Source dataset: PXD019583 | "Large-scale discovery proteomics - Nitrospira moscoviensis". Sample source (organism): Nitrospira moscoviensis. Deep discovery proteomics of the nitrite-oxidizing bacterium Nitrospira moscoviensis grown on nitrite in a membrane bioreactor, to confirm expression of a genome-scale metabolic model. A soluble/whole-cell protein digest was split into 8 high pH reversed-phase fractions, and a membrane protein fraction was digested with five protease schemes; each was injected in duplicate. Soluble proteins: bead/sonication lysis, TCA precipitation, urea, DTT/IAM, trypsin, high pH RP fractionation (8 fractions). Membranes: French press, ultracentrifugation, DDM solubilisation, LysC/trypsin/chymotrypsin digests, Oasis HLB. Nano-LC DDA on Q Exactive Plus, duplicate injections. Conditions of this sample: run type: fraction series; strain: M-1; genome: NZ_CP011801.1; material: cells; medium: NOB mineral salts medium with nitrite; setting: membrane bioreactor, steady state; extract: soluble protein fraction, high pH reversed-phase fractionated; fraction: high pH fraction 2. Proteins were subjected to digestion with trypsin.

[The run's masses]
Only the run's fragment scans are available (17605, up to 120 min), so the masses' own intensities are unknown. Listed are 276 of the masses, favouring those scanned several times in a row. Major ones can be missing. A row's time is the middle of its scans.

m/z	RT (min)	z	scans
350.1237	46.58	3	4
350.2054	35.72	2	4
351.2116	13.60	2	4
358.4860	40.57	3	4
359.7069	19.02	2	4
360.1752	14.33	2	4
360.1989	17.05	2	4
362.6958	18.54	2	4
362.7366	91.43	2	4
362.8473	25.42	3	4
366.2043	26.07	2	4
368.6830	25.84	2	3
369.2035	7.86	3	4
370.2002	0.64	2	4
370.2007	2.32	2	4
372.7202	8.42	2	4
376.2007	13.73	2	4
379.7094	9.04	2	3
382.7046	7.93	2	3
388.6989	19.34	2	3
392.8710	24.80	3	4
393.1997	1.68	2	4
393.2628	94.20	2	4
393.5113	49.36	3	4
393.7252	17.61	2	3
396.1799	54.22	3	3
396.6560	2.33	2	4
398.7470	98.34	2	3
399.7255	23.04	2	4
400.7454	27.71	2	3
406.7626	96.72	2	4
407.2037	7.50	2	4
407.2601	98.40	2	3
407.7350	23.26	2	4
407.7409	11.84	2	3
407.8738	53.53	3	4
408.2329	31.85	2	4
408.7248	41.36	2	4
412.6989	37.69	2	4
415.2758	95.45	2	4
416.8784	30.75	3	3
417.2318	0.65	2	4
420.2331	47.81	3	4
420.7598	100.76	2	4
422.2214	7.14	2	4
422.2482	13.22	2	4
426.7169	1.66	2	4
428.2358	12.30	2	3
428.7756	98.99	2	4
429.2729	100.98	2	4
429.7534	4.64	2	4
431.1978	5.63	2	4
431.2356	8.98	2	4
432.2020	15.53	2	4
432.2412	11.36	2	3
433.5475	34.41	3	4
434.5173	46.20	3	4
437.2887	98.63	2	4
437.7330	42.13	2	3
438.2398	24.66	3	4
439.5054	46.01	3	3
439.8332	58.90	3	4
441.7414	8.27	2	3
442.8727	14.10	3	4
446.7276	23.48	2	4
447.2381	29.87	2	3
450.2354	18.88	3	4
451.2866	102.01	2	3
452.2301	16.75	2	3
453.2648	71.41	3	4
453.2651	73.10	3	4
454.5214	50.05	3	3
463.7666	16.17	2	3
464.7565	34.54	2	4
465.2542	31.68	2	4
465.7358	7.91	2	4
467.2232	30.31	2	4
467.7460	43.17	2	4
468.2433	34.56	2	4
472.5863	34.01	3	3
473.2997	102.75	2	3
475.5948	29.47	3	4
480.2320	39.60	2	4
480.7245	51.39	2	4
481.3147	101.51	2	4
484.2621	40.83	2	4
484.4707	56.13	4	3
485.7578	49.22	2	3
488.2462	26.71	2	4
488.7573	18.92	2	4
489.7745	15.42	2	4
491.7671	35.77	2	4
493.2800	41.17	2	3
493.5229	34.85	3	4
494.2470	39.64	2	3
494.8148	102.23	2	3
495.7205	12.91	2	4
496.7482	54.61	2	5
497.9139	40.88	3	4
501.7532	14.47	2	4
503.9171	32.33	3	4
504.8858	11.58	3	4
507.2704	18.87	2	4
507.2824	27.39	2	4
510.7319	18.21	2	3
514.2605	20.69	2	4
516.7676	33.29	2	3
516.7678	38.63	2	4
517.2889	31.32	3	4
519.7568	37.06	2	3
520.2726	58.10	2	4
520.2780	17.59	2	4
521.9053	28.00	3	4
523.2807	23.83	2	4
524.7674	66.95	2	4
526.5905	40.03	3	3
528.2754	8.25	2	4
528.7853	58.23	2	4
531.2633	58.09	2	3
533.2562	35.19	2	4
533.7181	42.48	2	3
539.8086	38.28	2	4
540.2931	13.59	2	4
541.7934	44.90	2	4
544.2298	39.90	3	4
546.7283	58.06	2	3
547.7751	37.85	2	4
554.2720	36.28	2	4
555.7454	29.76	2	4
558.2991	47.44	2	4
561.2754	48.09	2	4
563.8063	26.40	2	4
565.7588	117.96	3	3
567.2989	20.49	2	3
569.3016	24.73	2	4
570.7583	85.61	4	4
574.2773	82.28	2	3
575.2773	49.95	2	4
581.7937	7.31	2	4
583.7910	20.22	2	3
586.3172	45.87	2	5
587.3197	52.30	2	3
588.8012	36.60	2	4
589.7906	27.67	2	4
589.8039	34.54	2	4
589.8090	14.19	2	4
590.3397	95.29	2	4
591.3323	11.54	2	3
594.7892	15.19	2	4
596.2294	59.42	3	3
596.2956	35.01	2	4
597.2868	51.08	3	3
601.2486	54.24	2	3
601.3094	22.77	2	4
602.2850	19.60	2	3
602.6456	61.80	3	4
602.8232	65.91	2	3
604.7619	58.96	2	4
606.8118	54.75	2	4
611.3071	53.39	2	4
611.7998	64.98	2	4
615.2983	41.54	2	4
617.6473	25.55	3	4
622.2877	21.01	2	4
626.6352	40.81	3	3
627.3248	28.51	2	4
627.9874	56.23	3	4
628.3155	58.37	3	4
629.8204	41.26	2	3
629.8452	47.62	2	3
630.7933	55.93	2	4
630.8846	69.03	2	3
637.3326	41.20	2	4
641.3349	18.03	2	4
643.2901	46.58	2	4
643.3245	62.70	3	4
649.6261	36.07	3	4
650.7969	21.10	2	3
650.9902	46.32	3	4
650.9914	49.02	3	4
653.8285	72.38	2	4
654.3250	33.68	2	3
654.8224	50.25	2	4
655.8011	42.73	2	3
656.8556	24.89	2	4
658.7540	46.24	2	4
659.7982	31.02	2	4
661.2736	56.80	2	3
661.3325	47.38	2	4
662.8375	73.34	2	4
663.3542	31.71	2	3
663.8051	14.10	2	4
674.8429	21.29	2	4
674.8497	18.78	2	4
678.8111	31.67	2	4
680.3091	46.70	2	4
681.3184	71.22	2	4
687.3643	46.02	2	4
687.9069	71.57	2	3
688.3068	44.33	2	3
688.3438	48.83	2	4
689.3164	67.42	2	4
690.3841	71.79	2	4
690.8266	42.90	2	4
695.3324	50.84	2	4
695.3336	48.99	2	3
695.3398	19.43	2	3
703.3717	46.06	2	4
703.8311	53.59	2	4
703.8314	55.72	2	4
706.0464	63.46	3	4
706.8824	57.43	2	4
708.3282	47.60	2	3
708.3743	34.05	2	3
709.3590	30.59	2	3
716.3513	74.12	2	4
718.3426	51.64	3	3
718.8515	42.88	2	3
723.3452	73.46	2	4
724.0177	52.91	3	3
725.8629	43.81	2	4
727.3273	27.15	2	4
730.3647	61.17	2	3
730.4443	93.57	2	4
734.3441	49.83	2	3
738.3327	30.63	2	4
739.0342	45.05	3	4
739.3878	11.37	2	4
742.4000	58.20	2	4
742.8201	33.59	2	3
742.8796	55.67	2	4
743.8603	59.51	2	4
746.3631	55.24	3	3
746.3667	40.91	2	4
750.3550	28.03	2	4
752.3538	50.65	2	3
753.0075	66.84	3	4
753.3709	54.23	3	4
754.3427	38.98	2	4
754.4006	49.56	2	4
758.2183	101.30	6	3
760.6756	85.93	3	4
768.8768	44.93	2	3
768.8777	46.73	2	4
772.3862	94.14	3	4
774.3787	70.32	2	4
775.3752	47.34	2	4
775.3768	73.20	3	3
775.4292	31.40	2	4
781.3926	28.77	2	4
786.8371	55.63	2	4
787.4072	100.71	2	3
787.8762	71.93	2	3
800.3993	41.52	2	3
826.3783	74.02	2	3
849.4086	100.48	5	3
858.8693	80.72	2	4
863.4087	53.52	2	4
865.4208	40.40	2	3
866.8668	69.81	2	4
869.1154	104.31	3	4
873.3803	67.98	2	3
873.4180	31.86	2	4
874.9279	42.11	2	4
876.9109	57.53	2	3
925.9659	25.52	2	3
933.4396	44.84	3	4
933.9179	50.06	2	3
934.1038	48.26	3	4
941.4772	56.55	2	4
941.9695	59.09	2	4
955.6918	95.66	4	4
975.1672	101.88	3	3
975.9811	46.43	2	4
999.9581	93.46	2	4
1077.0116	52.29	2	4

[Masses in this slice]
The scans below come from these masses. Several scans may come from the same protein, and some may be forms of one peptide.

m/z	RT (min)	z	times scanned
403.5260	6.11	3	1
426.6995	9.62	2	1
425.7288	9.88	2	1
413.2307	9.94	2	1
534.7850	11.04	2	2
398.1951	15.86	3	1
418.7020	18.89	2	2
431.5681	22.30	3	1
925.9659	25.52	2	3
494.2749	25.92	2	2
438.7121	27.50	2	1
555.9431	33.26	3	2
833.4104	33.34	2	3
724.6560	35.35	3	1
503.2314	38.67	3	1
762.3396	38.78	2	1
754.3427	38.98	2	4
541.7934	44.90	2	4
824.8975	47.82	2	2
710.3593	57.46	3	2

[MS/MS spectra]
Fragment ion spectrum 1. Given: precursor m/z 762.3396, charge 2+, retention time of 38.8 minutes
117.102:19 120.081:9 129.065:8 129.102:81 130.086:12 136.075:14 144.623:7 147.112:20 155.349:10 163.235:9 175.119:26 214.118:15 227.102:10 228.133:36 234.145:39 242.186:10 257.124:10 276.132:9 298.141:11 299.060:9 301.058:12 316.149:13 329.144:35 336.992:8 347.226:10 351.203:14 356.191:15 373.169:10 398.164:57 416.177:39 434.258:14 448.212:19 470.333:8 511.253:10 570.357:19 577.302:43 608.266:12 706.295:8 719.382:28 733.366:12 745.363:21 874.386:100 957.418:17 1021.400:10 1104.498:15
Annotated peaks:
175.119 y1 +R
448.212 y4 +GSE
706.295 y6 +EE
874.386 y8 +PA
228.133 b2 +VQ
356.191 b3 +Q
957.418 y9-CH4SO
120.081 imm(F)
Top hit: VQQFM(ox)PAEEGSER (0.99)
Protein: Putative NHL repeat protein (NITMOv2_1342, A0A0K2G9Z7)

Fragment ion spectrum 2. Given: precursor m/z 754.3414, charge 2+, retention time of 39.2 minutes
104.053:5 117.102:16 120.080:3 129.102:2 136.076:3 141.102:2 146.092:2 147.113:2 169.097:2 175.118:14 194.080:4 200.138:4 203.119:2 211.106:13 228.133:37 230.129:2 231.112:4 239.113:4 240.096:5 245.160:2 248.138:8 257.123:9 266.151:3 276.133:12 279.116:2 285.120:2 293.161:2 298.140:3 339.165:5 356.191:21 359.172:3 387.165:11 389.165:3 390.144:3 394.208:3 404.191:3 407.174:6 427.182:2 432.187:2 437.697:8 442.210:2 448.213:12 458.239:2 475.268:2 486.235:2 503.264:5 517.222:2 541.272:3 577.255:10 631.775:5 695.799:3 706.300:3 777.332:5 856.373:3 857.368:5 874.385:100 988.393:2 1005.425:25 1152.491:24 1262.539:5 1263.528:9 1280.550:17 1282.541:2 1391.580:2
Compared with scan 1, the neutral mass is about 16.00 Da lighter. The peaks in common include that scan's b2, b3, y1, y4, y6 and y8.
Annotated peaks:
175.118 y1 +R
448.213 y4 +GSE
577.255 y5 +E
706.300 y6 +E
777.332 y7 +A
874.385 y8 +P
437.697 y8^2
1005.425 y9 +M
1152.491 y10 +F
1280.550 y11 +Q
228.133 b2 +VQ
356.191 b3 +Q
856.373 y8-H2O
988.393 y9-NH3
1262.539 y11-H2O
1263.528 y11-NH3
631.775 y11-H2O^2
1391.580 y12-NH3
695.799 y12-H2O^2
211.106 b2-NH3
339.165 b3-NH3
486.235 b4-NH3
200.138 a2
141.102 int(PA-CO)
169.097 int(PA)
248.138 int(QF-CO)
257.123 int(QQ)
276.133 int(QF)
279.116 int(FM)
298.140 int(PAE)
404.191 int(QQF)
407.174 int(QFM)
427.182 int(PAEE)
104.053 imm(M)
120.080 imm(F)
Top hit: VQQFMPAEEGSER (0.99)
Protein: Putative NHL repeat protein (NITMOv2_1342, A0A0K2G9Z7)

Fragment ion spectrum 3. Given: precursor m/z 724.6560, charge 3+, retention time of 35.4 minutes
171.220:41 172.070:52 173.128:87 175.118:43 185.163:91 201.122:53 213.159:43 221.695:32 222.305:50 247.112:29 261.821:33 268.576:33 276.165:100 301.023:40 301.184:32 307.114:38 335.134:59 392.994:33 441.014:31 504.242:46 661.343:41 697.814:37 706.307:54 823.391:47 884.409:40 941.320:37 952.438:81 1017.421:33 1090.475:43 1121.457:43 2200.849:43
Annotated peaks:
175.118 y1 +R
276.165 y2 +T
1090.475 y10
706.307 y13^2 +PSH
172.070 b2 +NG
335.134 b3 +Y
Top hit: NGYAAIGNPSHEESPAGEDTR (0.90)
Protein: Putative Response regulator with HD domain (NITMOv2_1447, A0A0K2GAG8)

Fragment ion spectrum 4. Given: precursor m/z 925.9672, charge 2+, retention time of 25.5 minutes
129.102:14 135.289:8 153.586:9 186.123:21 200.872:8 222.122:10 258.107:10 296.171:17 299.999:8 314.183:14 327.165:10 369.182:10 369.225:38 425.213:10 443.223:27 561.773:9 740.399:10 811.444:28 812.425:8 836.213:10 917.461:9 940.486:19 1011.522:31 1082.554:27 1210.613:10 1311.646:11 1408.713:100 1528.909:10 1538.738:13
Annotated peaks:
369.225 y3 +PPR
740.399 y7
811.444 y8 +A
940.486 y9 +E
1011.522 y10 +A
1082.554 y11 +A
1210.613 y12 +Q
1311.646 y13 +T
1408.713 y14 +P
186.123 b2 +GK
314.183 b3 +Q
443.223 b4 +E
296.171 b3-H2O
425.213 b4-H2O
917.461 parent-NH3^2
258.107 int(QE)
327.165 int(PTQ)
Top hit: GKQEPTQAAEAGSVQPPR (0.99)
Protein: Putative NHL repeat protein (NITMOv2_1342, A0A0K2G9Z7)

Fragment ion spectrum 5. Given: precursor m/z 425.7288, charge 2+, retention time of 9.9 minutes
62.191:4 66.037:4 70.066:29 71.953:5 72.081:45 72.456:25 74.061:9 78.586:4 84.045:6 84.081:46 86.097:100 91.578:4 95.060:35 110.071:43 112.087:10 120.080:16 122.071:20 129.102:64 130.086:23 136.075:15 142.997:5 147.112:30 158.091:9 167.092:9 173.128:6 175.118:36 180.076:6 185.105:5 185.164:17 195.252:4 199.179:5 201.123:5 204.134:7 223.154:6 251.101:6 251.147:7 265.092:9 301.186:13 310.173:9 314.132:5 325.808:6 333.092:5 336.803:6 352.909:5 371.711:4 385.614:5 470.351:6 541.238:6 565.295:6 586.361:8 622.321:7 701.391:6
Annotated peaks: nothing assigned
Top hit: unidentified

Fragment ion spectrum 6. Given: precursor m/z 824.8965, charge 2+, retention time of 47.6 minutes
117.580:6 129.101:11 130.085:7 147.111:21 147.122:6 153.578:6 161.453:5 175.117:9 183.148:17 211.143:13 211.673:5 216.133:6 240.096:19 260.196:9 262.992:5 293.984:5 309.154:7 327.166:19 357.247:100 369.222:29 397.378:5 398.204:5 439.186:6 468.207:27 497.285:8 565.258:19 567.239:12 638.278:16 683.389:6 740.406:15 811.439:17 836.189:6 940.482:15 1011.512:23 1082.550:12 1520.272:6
Relative to scan 4, the neutral mass is about 202.14 Da lighter. Shared peaks include that scan's y3, y7, y8, y9, y10 and y11.
Annotated peaks:
175.117 y1 +R
369.222 y3 +PP
497.285 y4 +Q
683.389 y6 +SV
740.406 y7 +G
811.439 y8 +A
940.482 y9 +E
1011.512 y10 +A
1082.550 y11 +A
439.186 b4
567.239 b5 +Q
638.278 b6 +A
309.154 int(PTQ-H2O)
327.166 int(PTQ)
398.204 int(PTQA)
Top hit: (pyro)-QEPTQAAEAGSVQPPR (0.99)
Protein: Putative NHL repeat protein (NITMOv2_1342, A0A0K2G9Z7)

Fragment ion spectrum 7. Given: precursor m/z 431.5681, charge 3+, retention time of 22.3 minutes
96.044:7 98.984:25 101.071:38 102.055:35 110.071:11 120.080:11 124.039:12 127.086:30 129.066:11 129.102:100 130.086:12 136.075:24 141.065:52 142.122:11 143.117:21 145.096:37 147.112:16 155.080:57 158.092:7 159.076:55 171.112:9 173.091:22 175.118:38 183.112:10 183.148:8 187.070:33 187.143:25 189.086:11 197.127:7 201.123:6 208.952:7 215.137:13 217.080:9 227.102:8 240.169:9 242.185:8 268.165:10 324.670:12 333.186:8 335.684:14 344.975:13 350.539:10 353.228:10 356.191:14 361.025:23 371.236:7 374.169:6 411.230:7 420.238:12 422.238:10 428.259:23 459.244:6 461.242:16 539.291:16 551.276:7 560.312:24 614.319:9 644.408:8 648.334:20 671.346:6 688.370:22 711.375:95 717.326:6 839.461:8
Annotated peaks:
175.118 y1 +R
371.236 y3 +PV
428.259 y4 +G
614.319 y6 +GE
711.375 y7 +P
356.191 y7^2
839.461 y8 +K
420.238 y8^2
350.539 y10^3 +PL
187.070 b2 +GE
158.092 y1-NH3
353.228 y3-H2O
411.230 y4-NH3
539.291 y5-H2O
551.276 b12-NH3^2
159.076 a2
268.165 int(GPL)
102.055 imm(E)
Top hit: GEGPLKPGEGPVR (0.99)
Protein: Peptidase S58 (dmpA, A0A0K2G6X3)

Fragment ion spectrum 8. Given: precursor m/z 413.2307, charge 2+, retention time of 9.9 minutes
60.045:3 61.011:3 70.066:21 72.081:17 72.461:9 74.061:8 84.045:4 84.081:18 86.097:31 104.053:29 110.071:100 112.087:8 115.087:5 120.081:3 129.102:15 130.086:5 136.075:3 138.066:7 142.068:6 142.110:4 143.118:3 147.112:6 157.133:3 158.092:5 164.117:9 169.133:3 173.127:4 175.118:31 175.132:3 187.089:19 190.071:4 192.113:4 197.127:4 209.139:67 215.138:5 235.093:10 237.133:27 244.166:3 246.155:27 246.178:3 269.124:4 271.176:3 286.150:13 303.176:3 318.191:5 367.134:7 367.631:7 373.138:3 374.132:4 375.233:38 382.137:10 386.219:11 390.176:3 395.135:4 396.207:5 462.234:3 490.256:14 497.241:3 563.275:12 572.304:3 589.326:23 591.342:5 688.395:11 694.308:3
Annotated peaks:
175.118 y1 +R
375.233 y3 +SL
490.256 y4 +N(deam)
589.326 y5 +V
688.395 y6 +V
237.133 b2 +HV
158.092 y1-NH3
271.176 y2-NH3
572.304 y5-NH3
318.191 b3-H2O
209.139 a2
60.045 imm(S)
72.081 imm(V)
86.097 imm(L/I)
110.071 imm(H)
112.087 imm(R-NH3)
Top hit: HVVN(deam)SLR (0.99)
Protein: 4-hydroxy-3-methylbut-2-enyl diphosphate reductase (ispH, A0A0K2G964)

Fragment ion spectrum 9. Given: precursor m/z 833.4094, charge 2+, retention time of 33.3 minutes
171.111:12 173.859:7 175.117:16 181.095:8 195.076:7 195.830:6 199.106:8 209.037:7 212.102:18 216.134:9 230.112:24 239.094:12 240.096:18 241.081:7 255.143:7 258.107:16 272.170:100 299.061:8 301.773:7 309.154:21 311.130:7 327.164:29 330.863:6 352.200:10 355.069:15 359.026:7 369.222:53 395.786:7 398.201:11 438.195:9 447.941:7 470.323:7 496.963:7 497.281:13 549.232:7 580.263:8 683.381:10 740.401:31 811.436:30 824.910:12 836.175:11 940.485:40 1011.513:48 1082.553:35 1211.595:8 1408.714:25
Compared with scan 6, the neutral mass is about 17.03 Da heavier. The peaks in common include that scan's y3, y4, y6, y7, y8, y9, y10 and y11.
Annotated peaks:
175.117 y1 +R
272.170 y2 +P
369.222 y3 +P
497.281 y4 +Q
683.381 y6 +SV
740.401 y7 +G
811.436 y8 +A
940.485 y9 +E
1011.513 y10 +A
1082.553 y11 +A
1408.714 y14 +PTQ
258.107 b2 +QE
255.143 y2-NH3
352.200 y3-NH3
240.096 b2-H2O
241.081 b2-NH3
438.195 b4-H2O
230.112 a2
327.164 a3
171.111 int(PT-CO)
181.095 int(PT-H2O)
199.106 int(PT)
398.201 int(PTQA)
Top hit: QEPTQAAEAGSVQPPR (0.99)
Protein: Putative NHL repeat protein (NITMOv2_1342, A0A0K2G9Z7)

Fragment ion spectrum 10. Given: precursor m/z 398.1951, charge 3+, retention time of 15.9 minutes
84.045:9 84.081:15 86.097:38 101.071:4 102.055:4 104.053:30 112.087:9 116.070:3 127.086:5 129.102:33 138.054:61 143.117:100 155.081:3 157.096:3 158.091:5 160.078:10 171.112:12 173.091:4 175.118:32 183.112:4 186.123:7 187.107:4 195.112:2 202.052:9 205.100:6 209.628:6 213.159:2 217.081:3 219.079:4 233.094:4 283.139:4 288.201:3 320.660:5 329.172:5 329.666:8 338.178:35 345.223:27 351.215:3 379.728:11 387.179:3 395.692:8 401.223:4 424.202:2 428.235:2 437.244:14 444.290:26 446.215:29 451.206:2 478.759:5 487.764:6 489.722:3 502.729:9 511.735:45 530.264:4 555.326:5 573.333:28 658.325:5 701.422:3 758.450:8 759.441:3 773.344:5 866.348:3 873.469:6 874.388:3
Annotated peaks:
175.118 y1 +R
209.628 y3^2 +SR
338.178 y5^2 +QE
395.692 y6^2 +D
446.215 y7^2 +T
511.735 y8^2 +M
171.112 b2 +GI
158.091 y1-NH3
401.223 y3-NH3
530.264 y4-NH3
658.325 y5-NH3
329.172 y5-H2O^2
329.666 y5-NH3^2
773.344 y6-NH3
387.179 y6-NH3^2
874.388 y7-NH3
502.729 y8-H2O^2
143.117 a2
205.100 int(MT-CO)
217.081 int(TD)
233.094 int(MT)
84.045 imm(E-H2O)
86.097 imm(L/I)
101.071 imm(Q)
102.055 imm(E)
104.053 imm(M)
112.087 imm(R-NH3)
Top hit: GIMTDQESRR (0.99)
Protein: Small ribosomal subunit protein uS8 (rpsH, A0A0K2G9M0)

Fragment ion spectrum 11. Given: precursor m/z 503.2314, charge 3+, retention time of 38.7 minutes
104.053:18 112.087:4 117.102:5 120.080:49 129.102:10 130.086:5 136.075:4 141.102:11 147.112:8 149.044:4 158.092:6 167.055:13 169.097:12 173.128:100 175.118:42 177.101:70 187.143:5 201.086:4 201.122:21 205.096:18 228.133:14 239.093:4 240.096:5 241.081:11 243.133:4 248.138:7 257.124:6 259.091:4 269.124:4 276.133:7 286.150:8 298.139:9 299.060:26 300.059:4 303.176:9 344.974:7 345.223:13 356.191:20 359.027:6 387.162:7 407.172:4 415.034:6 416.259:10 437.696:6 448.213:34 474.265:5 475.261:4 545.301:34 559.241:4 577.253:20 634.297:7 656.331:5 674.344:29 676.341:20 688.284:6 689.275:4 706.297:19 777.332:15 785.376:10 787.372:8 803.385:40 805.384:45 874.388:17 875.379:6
The same neutral mass as scan 2, at another charge. The peaks in common include scan 2's b3, y1, y4, y5, y6, y7, y8 and y8^2.
Annotated peaks:
175.118 y1 +R
448.213 y4 +GSE
577.253 y5 +E
706.297 y6 +E
777.332 y7 +A
874.388 y8 +P
437.696 y8^2
228.133 b2 +VQ
356.191 b3 +Q
634.297 b5 +FM
158.092 y1-NH3
286.150 y2-H2O
559.241 y5-H2O
688.284 y6-H2O
689.275 y6-NH3
298.139 int(PAE)
407.172 int(QFM)
104.053 imm(M)
112.087 imm(R-NH3)
120.080 imm(F)
Top hit: VQQFMPAEEGSER (0.99)
Protein: Putative NHL repeat protein (NITMOv2_1342, A0A0K2G9Z7)
Probably co-isolated: SIEMAEGLR (2+, m/z 503.25): b2 201.122, y3 345.223, y4 474.265, y5 545.301, y6 676.341, y7 805.384

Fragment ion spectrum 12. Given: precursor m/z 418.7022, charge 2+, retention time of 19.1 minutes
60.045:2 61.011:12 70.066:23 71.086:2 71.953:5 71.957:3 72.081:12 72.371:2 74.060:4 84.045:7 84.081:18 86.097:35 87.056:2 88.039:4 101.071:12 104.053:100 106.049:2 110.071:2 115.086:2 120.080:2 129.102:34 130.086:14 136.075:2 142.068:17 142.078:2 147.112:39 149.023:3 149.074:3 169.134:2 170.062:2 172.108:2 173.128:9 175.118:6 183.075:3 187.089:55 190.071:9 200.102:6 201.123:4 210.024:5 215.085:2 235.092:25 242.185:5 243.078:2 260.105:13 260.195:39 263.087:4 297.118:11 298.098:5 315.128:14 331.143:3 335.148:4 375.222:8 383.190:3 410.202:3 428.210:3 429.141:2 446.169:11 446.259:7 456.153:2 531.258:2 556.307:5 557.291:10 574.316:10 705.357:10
Annotated peaks:
147.112 y1 +K
260.195 y2 +I
375.222 y3 +D
446.259 y4 +A
574.316 y5 +Q
705.357 y6 +M
263.087 b2 +MM
129.102 y1-H2O
130.086 y1-NH3
242.185 y2-H2O
556.307 y5-H2O
557.291 y5-NH3
235.092 a2
172.108 int(QA-CO)
200.102 int(QA)
260.105 int(MQ)
315.128 int(QAD)
331.143 int(MQA)
428.210 int(QADI)
446.169 int(MQAD)
84.045 imm(Q-NH3)
84.081 imm(K-NH3)
86.097 imm(L/I)
88.039 imm(D)
101.071 imm(Q)
104.053 imm(M)
Top hit: MMQADIK (0.99)
Protein: Putative Sulfurtransferase TusA (NITMOv2_4517, A0A0K2GIX5)

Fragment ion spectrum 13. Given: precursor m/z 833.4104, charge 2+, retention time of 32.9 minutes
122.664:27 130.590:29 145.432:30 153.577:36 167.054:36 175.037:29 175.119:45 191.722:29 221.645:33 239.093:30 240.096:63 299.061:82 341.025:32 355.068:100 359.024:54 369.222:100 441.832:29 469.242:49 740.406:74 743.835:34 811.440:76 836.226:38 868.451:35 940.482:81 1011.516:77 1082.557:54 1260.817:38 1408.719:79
The same precursor as scan 9 and at about the same time. Shared peaks include that scan's y1, y3, y7, y8, y9, y10, y11 and y14.
Annotated peaks:
175.119 y1 +R
369.222 y3 +PP
740.406 y7
811.440 y8 +A
940.482 y9 +E
1011.516 y10 +A
1082.557 y11 +A
1408.719 y14 +PTQ
240.096 b2-H2O
469.242 int(PTQAA)
Top hit: QEPTQAAEAGSVQPPR (0.99)
Protein: Putative NHL repeat protein (NITMOv2_1342, A0A0K2G9Z7)

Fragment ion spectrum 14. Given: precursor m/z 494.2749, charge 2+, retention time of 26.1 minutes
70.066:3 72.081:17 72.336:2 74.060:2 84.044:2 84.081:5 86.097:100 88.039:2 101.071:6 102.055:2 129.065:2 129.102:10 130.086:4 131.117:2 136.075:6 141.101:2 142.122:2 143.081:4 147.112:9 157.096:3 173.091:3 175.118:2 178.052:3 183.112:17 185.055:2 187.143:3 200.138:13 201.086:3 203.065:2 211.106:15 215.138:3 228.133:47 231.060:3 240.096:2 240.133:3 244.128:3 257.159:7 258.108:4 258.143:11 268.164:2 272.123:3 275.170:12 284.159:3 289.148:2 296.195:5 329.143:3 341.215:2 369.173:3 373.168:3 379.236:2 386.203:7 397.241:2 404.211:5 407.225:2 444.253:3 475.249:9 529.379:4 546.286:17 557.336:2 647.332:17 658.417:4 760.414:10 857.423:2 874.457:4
Annotated peaks:
147.112 y1 +K
275.170 y2 +Q
404.211 y3 +E
475.249 y4 +A
546.286 y5 +A
647.332 y6 +T
760.414 y7 +L
874.457 y8 +N
228.133 b2 +LN
341.215 b3 +L
129.102 y1-H2O
130.086 y1-NH3
257.159 y2-H2O
258.143 y2-NH3
386.203 y3-H2O
857.423 y8-NH3
211.106 b2-NH3
200.138 a2
143.081 int(AA)
173.091 int(TA)
187.143 int(LT-CO)
201.086 int(AE)
215.138 int(LT)
240.096 int(EQ-H2O)
244.128 int(TAA)
258.108 int(EQ)
272.123 int(AAE)
329.143 int(AEQ)
373.168 int(TAAE)
74.060 imm(T)
84.044 imm(E-H2O)
84.081 imm(K-NH3)
86.097 imm(L/I)
101.071 imm(Q)
102.055 imm(E)
Top hit: LNLTAAEQK (0.99)
Protein: Putative Response regulator with HD domain (NITMOv2_1447, A0A0K2GAG8)

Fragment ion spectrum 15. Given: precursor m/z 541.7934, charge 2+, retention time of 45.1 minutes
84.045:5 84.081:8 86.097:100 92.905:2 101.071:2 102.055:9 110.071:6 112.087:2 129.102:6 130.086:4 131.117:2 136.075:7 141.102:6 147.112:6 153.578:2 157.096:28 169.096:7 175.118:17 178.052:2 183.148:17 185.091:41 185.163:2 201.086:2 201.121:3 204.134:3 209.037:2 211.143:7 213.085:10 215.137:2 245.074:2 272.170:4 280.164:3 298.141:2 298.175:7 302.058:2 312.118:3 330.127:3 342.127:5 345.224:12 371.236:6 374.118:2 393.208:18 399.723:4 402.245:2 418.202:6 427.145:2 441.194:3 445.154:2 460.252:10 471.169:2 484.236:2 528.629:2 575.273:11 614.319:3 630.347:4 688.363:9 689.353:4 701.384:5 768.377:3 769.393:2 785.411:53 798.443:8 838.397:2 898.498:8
Annotated peaks:
175.118 y1 +R
345.224 y3 +AV
460.252 y4 +D
575.273 y5 +D
688.363 y6 +I
785.411 y7 +P
393.208 y7^2
898.498 y8 +L
185.091 b2 +SP
298.175 b3 +L
768.377 y7-NH3
280.164 b3-H2O
157.096 a2
183.148 int(PL-CO)
211.143 int(PL)
441.194 int(PIDD)
86.097 imm(L/I)
112.087 imm(R-NH3)
Top hit: SPLPIDDAVR (0.99)
Protein: Putative Response regulator with HD domain (NITMOv2_1447, A0A0K2GAG8)

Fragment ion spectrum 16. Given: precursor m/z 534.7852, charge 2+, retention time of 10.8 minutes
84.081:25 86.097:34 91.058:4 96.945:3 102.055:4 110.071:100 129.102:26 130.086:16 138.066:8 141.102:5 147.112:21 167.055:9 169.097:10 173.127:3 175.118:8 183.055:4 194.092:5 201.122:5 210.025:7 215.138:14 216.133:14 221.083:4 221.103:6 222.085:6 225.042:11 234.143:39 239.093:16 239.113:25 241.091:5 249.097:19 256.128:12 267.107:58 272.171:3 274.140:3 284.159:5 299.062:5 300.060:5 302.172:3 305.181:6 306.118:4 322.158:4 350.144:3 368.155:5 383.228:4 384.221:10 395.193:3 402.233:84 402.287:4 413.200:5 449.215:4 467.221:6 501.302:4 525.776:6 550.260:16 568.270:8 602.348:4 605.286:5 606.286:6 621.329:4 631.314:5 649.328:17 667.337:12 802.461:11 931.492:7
Annotated peaks:
147.112 y1 +K
234.143 y2 +S
305.181 y3 +A
402.233 y4 +P
501.302 y5 +V
602.348 y6 +T
802.461 y8 +TV
267.107 b2 +HE
368.155 b3 +T
467.221 b4 +V
568.270 b5 +T
667.337 b6 +V
129.102 y1-H2O
130.086 y1-NH3
216.133 y2-H2O
384.221 y4-H2O
249.097 b2-H2O
350.144 b3-H2O
449.215 b4-H2O
550.260 b5-H2O
649.328 b6-H2O
239.113 a2
525.776 parent-H2O^2
141.102 int(PA-CO)
169.097 int(PA)
173.127 int(TV-CO)
201.122 int(TV)
256.128 int(PAS)
84.081 imm(K-NH3)
102.055 imm(E)
110.071 imm(H)
Top hit: HETVTVPASK (0.99)
Protein: Small ribosomal subunit protein uS8 (rpsH, A0A0K2G9M0)

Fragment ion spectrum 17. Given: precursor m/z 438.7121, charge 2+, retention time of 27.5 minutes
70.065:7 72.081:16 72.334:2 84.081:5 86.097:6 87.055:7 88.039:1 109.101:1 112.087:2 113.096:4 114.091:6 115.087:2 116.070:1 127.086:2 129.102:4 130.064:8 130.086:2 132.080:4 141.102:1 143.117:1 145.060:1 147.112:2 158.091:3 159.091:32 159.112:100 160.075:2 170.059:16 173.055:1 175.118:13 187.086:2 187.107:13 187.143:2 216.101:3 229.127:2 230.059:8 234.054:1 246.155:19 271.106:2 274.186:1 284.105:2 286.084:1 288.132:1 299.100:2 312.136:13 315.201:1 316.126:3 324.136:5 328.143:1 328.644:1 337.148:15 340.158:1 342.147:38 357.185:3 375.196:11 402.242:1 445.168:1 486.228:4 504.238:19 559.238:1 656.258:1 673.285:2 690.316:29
Annotated peaks:
175.118 y1 +R
246.155 y2 +A
375.196 y3 +E
504.238 y4 +E
690.316 y5 +W
187.107 b2 +SV
158.091 y1-NH3
229.127 y2-NH3
357.185 y3-H2O
486.228 y4-H2O
673.285 y5-NH3
337.148 y5-NH3^2
159.112 a2
288.132 int(WE-CO)
316.126 int(WE)
445.168 int(WEE)
72.081 imm(V)
112.087 imm(R-NH3)
159.091 imm(W)
Top hit: SVWEEAR (0.99)
Protein: 4-hydroxy-3-methylbut-2-enyl diphosphate reductase (ispH, A0A0K2G964)

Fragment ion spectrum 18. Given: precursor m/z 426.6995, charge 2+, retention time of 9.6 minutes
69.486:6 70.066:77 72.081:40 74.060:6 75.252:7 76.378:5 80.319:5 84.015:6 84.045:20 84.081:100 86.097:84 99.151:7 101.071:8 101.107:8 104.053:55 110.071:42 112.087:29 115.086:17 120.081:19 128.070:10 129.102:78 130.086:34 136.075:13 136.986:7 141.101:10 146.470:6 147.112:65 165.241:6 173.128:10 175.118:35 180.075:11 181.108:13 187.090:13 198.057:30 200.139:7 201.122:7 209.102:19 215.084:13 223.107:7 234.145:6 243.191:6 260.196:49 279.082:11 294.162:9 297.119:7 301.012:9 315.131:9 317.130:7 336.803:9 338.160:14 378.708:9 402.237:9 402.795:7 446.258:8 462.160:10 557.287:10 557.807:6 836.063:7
Against scan 12, the neutral mass is about 15.99 Da heavier. Recurring here: that scan's y1, y2 and y4. Shifted by that mass: scan 12's b2 to 279.082.
Annotated peaks:
147.112 y1 +K
260.196 y2 +I
446.258 y4 +AD
279.082 b2 +M(ox)M
129.102 y1-H2O
130.086 y1-NH3
557.287 y5-NH3
215.084 b2-CH4SO
315.131 int(QAD)
84.045 imm(Q-NH3)
84.081 imm(K-NH3)
86.097 imm(L/I)
101.071 imm(Q)
101.107 imm(K)
104.053 imm(M)
Top hit: M(ox)MQADIK (0.75); or MM(ox)QADIK (0.20)
The site of the modification is ambiguous.
Protein: Putative Sulfurtransferase TusA (NITMOv2_4517, A0A0K2GIX5)

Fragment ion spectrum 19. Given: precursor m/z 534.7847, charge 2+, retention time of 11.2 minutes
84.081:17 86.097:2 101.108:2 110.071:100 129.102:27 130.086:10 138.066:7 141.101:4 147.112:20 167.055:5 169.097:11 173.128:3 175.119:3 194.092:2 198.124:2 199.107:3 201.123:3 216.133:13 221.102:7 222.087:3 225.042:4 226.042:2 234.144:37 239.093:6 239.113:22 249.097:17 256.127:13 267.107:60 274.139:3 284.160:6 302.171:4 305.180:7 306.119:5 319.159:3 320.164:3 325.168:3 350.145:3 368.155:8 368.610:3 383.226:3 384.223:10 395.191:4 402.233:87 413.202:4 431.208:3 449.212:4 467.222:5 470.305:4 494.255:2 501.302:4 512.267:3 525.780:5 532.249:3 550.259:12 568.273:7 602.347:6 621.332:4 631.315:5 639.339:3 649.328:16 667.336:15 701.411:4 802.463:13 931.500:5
The same precursor as scan 16 and at about the same time. The peaks in common include scan 16's b6, y1, y2, y3, y4, y5, y6 and y8.
Annotated peaks:
147.112 y1 +K
234.144 y2 +S
305.180 y3 +A
402.233 y4 +P
501.302 y5 +V
602.347 y6 +T
701.411 y7 +V
802.463 y8 +T
931.500 y9 +E
267.107 b2 +HE
368.155 b3 +T
467.222 b4 +V
568.273 b5 +T
667.336 b6 +V
129.102 y1-H2O
130.086 y1-NH3
216.133 y2-H2O
384.223 y4-H2O
249.097 b2-H2O
350.145 b3-H2O
449.212 b4-H2O
550.259 b5-H2O
649.328 b6-H2O
325.168 b6-H2O^2
239.113 a2
639.339 a6
525.780 parent-H2O^2
141.101 int(PA-CO)
169.097 int(PA)
173.128 int(TV-CO)
201.123 int(TV)
256.127 int(PAS)
284.160 int(TVT-H2O)
302.171 int(TVT)
431.208 int(ETVT)
84.081 imm(K-NH3)
101.108 imm(K)
110.071 imm(H)
Top hit: HETVTVPASK (0.99)
Protein: Small ribosomal subunit protein uS8 (rpsH, A0A0K2G9M0)

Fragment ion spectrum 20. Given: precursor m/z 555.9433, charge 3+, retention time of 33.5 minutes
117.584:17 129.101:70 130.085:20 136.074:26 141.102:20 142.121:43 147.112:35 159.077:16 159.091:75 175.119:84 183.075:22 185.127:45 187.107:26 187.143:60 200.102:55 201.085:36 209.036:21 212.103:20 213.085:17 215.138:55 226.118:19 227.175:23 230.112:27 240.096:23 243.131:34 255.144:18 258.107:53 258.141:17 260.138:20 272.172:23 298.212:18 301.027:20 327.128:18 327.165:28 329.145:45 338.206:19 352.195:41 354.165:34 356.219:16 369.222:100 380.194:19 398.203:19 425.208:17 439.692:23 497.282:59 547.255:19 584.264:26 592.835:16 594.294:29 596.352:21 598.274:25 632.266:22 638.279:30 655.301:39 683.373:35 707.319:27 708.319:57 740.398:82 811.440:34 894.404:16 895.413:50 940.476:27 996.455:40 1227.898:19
Same neutral mass as scan 13, at another charge. Recurring here: that scan's y1, y3, y7, y8 and y9.
Annotated peaks:
175.119 y1 +R
272.172 y2 +P
369.222 y3 +P
497.282 y4 +Q
596.352 y5 +V
683.373 y6 +S
740.398 y7 +G
811.440 y8 +A
940.476 y9 +E
258.107 b2 +QE
584.264 b5 +PTQ
655.301 b6 +A
255.144 y2-NH3
352.195 y3-NH3
240.096 b2-H2O
638.279 b6-NH3
708.319 b7-H2O
230.112 a2
327.165 a3
329.145 int(AEAG)
398.203 int(PTQA)
Top hit: QEPTQAAEAGSVQPPR (0.99)
Protein: Putative NHL repeat protein (NITMOv2_1342, A0A0K2G9Z7)

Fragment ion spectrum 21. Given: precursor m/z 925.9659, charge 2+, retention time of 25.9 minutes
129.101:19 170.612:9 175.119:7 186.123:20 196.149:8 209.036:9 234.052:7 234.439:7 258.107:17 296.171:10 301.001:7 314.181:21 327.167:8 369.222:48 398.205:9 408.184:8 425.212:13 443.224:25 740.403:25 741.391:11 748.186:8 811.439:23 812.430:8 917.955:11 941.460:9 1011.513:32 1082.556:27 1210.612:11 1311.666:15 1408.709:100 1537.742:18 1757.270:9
Same precursor as scan 4 and at about the same time. Recurring here: scan 4's y3, y7, y8, y10, y11, y12, y13 and y14.
Annotated peaks:
175.119 y1 +R
369.222 y3 +PP
740.403 y7
811.439 y8 +A
1011.513 y10 +AE
1082.556 y11 +A
1210.612 y12 +Q
1311.666 y13 +T
1408.709 y14 +P
1537.742 y15 +E
186.123 b2 +GK
314.181 b3 +Q
443.224 b4 +E
296.171 b3-H2O
425.212 b4-H2O
258.107 int(QE)
327.167 int(PTQ)
Top hit: GKQEPTQAAEAGSVQPPR (0.99)
Protein: Putative NHL repeat protein (NITMOv2_1342, A0A0K2G9Z7)

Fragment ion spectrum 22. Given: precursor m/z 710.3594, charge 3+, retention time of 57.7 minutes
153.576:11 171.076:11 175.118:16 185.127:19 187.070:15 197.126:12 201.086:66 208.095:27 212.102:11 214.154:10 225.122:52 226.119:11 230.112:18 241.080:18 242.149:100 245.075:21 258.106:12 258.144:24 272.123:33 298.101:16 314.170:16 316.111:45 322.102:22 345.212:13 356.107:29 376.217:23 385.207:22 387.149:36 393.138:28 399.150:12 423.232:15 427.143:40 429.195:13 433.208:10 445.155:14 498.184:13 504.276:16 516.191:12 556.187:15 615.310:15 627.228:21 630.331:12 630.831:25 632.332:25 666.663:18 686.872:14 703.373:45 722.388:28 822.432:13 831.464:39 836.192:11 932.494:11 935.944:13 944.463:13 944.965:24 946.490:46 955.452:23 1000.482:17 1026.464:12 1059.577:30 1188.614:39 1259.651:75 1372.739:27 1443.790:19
Annotated peaks:
376.217 y3 +TQK
504.276 y4 +Q
632.332 y5 +Q
703.373 y6 +A
831.464 y7 +K
946.490 y8 +D
1059.577 y9 +L
1188.614 y10 +E
1259.651 y11 +A
630.331 y11^2
1372.739 y12 +L
686.872 y12^2
722.388 y13^2 +A
822.432 y15^2 +AE
944.463 y17^2 +ED
242.149 b2 +LQ
258.144 y2-NH3
615.310 y5-NH3
935.944 y17-NH3^2
225.122 b2-NH3
214.154 a2
185.127 int(AL)
187.070 int(DA)
201.086 int(AE)
212.102 int(QT-H2O)
230.112 int(QT)
245.075 int(ED)
258.106 int(QE)
272.123 int(AEA)
298.101 int(EDA-H2O)
314.170 int(EAL)
316.111 int(EDA)
385.207 int(AEAL)
387.149 int(DAEA)
429.195 int(AELD)
445.155 int(EDAE)
944.965 y17^2 iso1
Top hit: LQEDAEALAELDKAQQTQK (0.99)
Protein: Putative NHL repeat protein (NITMOv2_1342, A0A0K2G9Z7)

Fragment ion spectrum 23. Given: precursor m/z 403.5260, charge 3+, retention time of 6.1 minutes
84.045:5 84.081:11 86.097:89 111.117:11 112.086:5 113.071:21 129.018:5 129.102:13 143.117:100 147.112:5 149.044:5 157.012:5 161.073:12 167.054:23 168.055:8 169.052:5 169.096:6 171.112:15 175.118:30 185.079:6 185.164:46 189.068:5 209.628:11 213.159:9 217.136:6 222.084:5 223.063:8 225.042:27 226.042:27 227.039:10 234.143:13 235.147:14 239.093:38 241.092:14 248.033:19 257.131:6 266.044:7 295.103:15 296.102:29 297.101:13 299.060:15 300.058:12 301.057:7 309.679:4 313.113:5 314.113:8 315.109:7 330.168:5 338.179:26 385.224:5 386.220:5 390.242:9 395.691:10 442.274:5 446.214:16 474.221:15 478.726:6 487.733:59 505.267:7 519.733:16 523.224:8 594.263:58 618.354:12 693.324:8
Against scan 10, this peptide measures about 15.99 Da heavier. Recurring here: that scan's b2, y1, y3^2, y5^2, y6^2 and y7^2. Moved by the same mass, divided by the ion's charge: that scan's y8^2 to 519.733.
Annotated peaks:
175.118 y1 +R
209.628 y3^2 +SR
338.179 y5^2 +QE
395.691 y6^2 +D
446.214 y7^2 +T
519.733 y8^2 +M(ox)
171.112 b2 +GI
487.733 y8-CH4SO^2
143.117 a2
84.045 imm(E-H2O)
86.097 imm(L/I)
112.086 imm(R-NH3)
Top hit: GIM(ox)TDQESRR (0.99)
Protein: Small ribosomal subunit protein uS8 (rpsH, A0A0K2G9M0)

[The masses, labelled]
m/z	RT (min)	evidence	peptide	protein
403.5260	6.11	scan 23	GIM(ox)TDQESRR	rpsH
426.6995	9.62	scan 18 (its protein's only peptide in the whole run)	M(ox)MQADIK (site uncertain)	Putative Sulfurtransferase TusA (A0A0K2GIX5) (rests on one peptide)
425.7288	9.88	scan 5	not assigned	-
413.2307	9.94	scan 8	HVVN(deam)SLR	ispH
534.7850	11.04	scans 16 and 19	HETVTVPASK	rpsH
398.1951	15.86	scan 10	GIMTDQESRR	rpsH
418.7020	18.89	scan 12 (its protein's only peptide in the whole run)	MMQADIK	Putative Sulfurtransferase TusA (A0A0K2GIX5) (rests on one peptide)
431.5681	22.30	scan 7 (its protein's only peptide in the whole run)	GEGPLKPGEGPVR	dmpA (rests on one peptide)
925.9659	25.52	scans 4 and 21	GKQEPTQAAEAGSVQPPR	Putative NHL repeat protein (A0A0K2G9Z7)
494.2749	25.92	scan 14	LNLTAAEQK	Putative Response regulator with HD domain (A0A0K2GAG8)
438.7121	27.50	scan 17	SVWEEAR	ispH
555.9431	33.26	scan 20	QEPTQAAEAGSVQPPR	Putative NHL repeat protein (A0A0K2G9Z7)
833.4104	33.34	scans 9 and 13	QEPTQAAEAGSVQPPR	Putative NHL repeat protein (A0A0K2G9Z7)
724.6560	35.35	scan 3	NGYAAIGNPSHEESPAGEDTR	Putative Response regulator with HD domain (A0A0K2GAG8)
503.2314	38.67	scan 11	VQQFMPAEEGSER	Putative NHL repeat protein (A0A0K2G9Z7)
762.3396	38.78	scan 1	VQQFM(ox)PAEEGSER	Putative NHL repeat protein (A0A0K2G9Z7)
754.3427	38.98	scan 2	VQQFMPAEEGSER	Putative NHL repeat protein (A0A0K2G9Z7)
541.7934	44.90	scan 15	SPLPIDDAVR	Putative Response regulator with HD domain (A0A0K2GAG8)
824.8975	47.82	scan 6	(pyro)-QEPTQAAEAGSVQPPR	Putative NHL repeat protein (A0A0K2G9Z7)
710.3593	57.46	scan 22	LQEDAEALAELDKAQQTQK	Putative NHL repeat protein (A0A0K2G9Z7)

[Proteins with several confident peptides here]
- Scans 1, 2, 4, 6, 9, 11, 13, 20, 21 and 22: 4 peptides of Putative NHL repeat protein (NITMOv2_1342, A0A0K2G9Z7). These scans cover residues 447-464 and 957-988 of its 989 residues.
- Scans 3, 14 and 15: 3 peptides of Putative Response regulator with HD domain (NITMOv2_1447, A0A0K2GAG8). These scans cover residues 160-180, 215-223 and 327-336 of its 380 residues.
- Scans 8 and 17: 2 peptides of 4-hydroxy-3-methylbut-2-enyl diphosphate reductase (ispH, A0A0K2G964). These scans cover residues 44-50 and 79-85 of its 313 residues.
- Scans 10, 16, 19 and 23: 2 peptides of Small ribosomal subunit protein uS8 (rpsH, A0A0K2G9M0). These scans cover residues 21-30 and 110-119 of its 131 residues.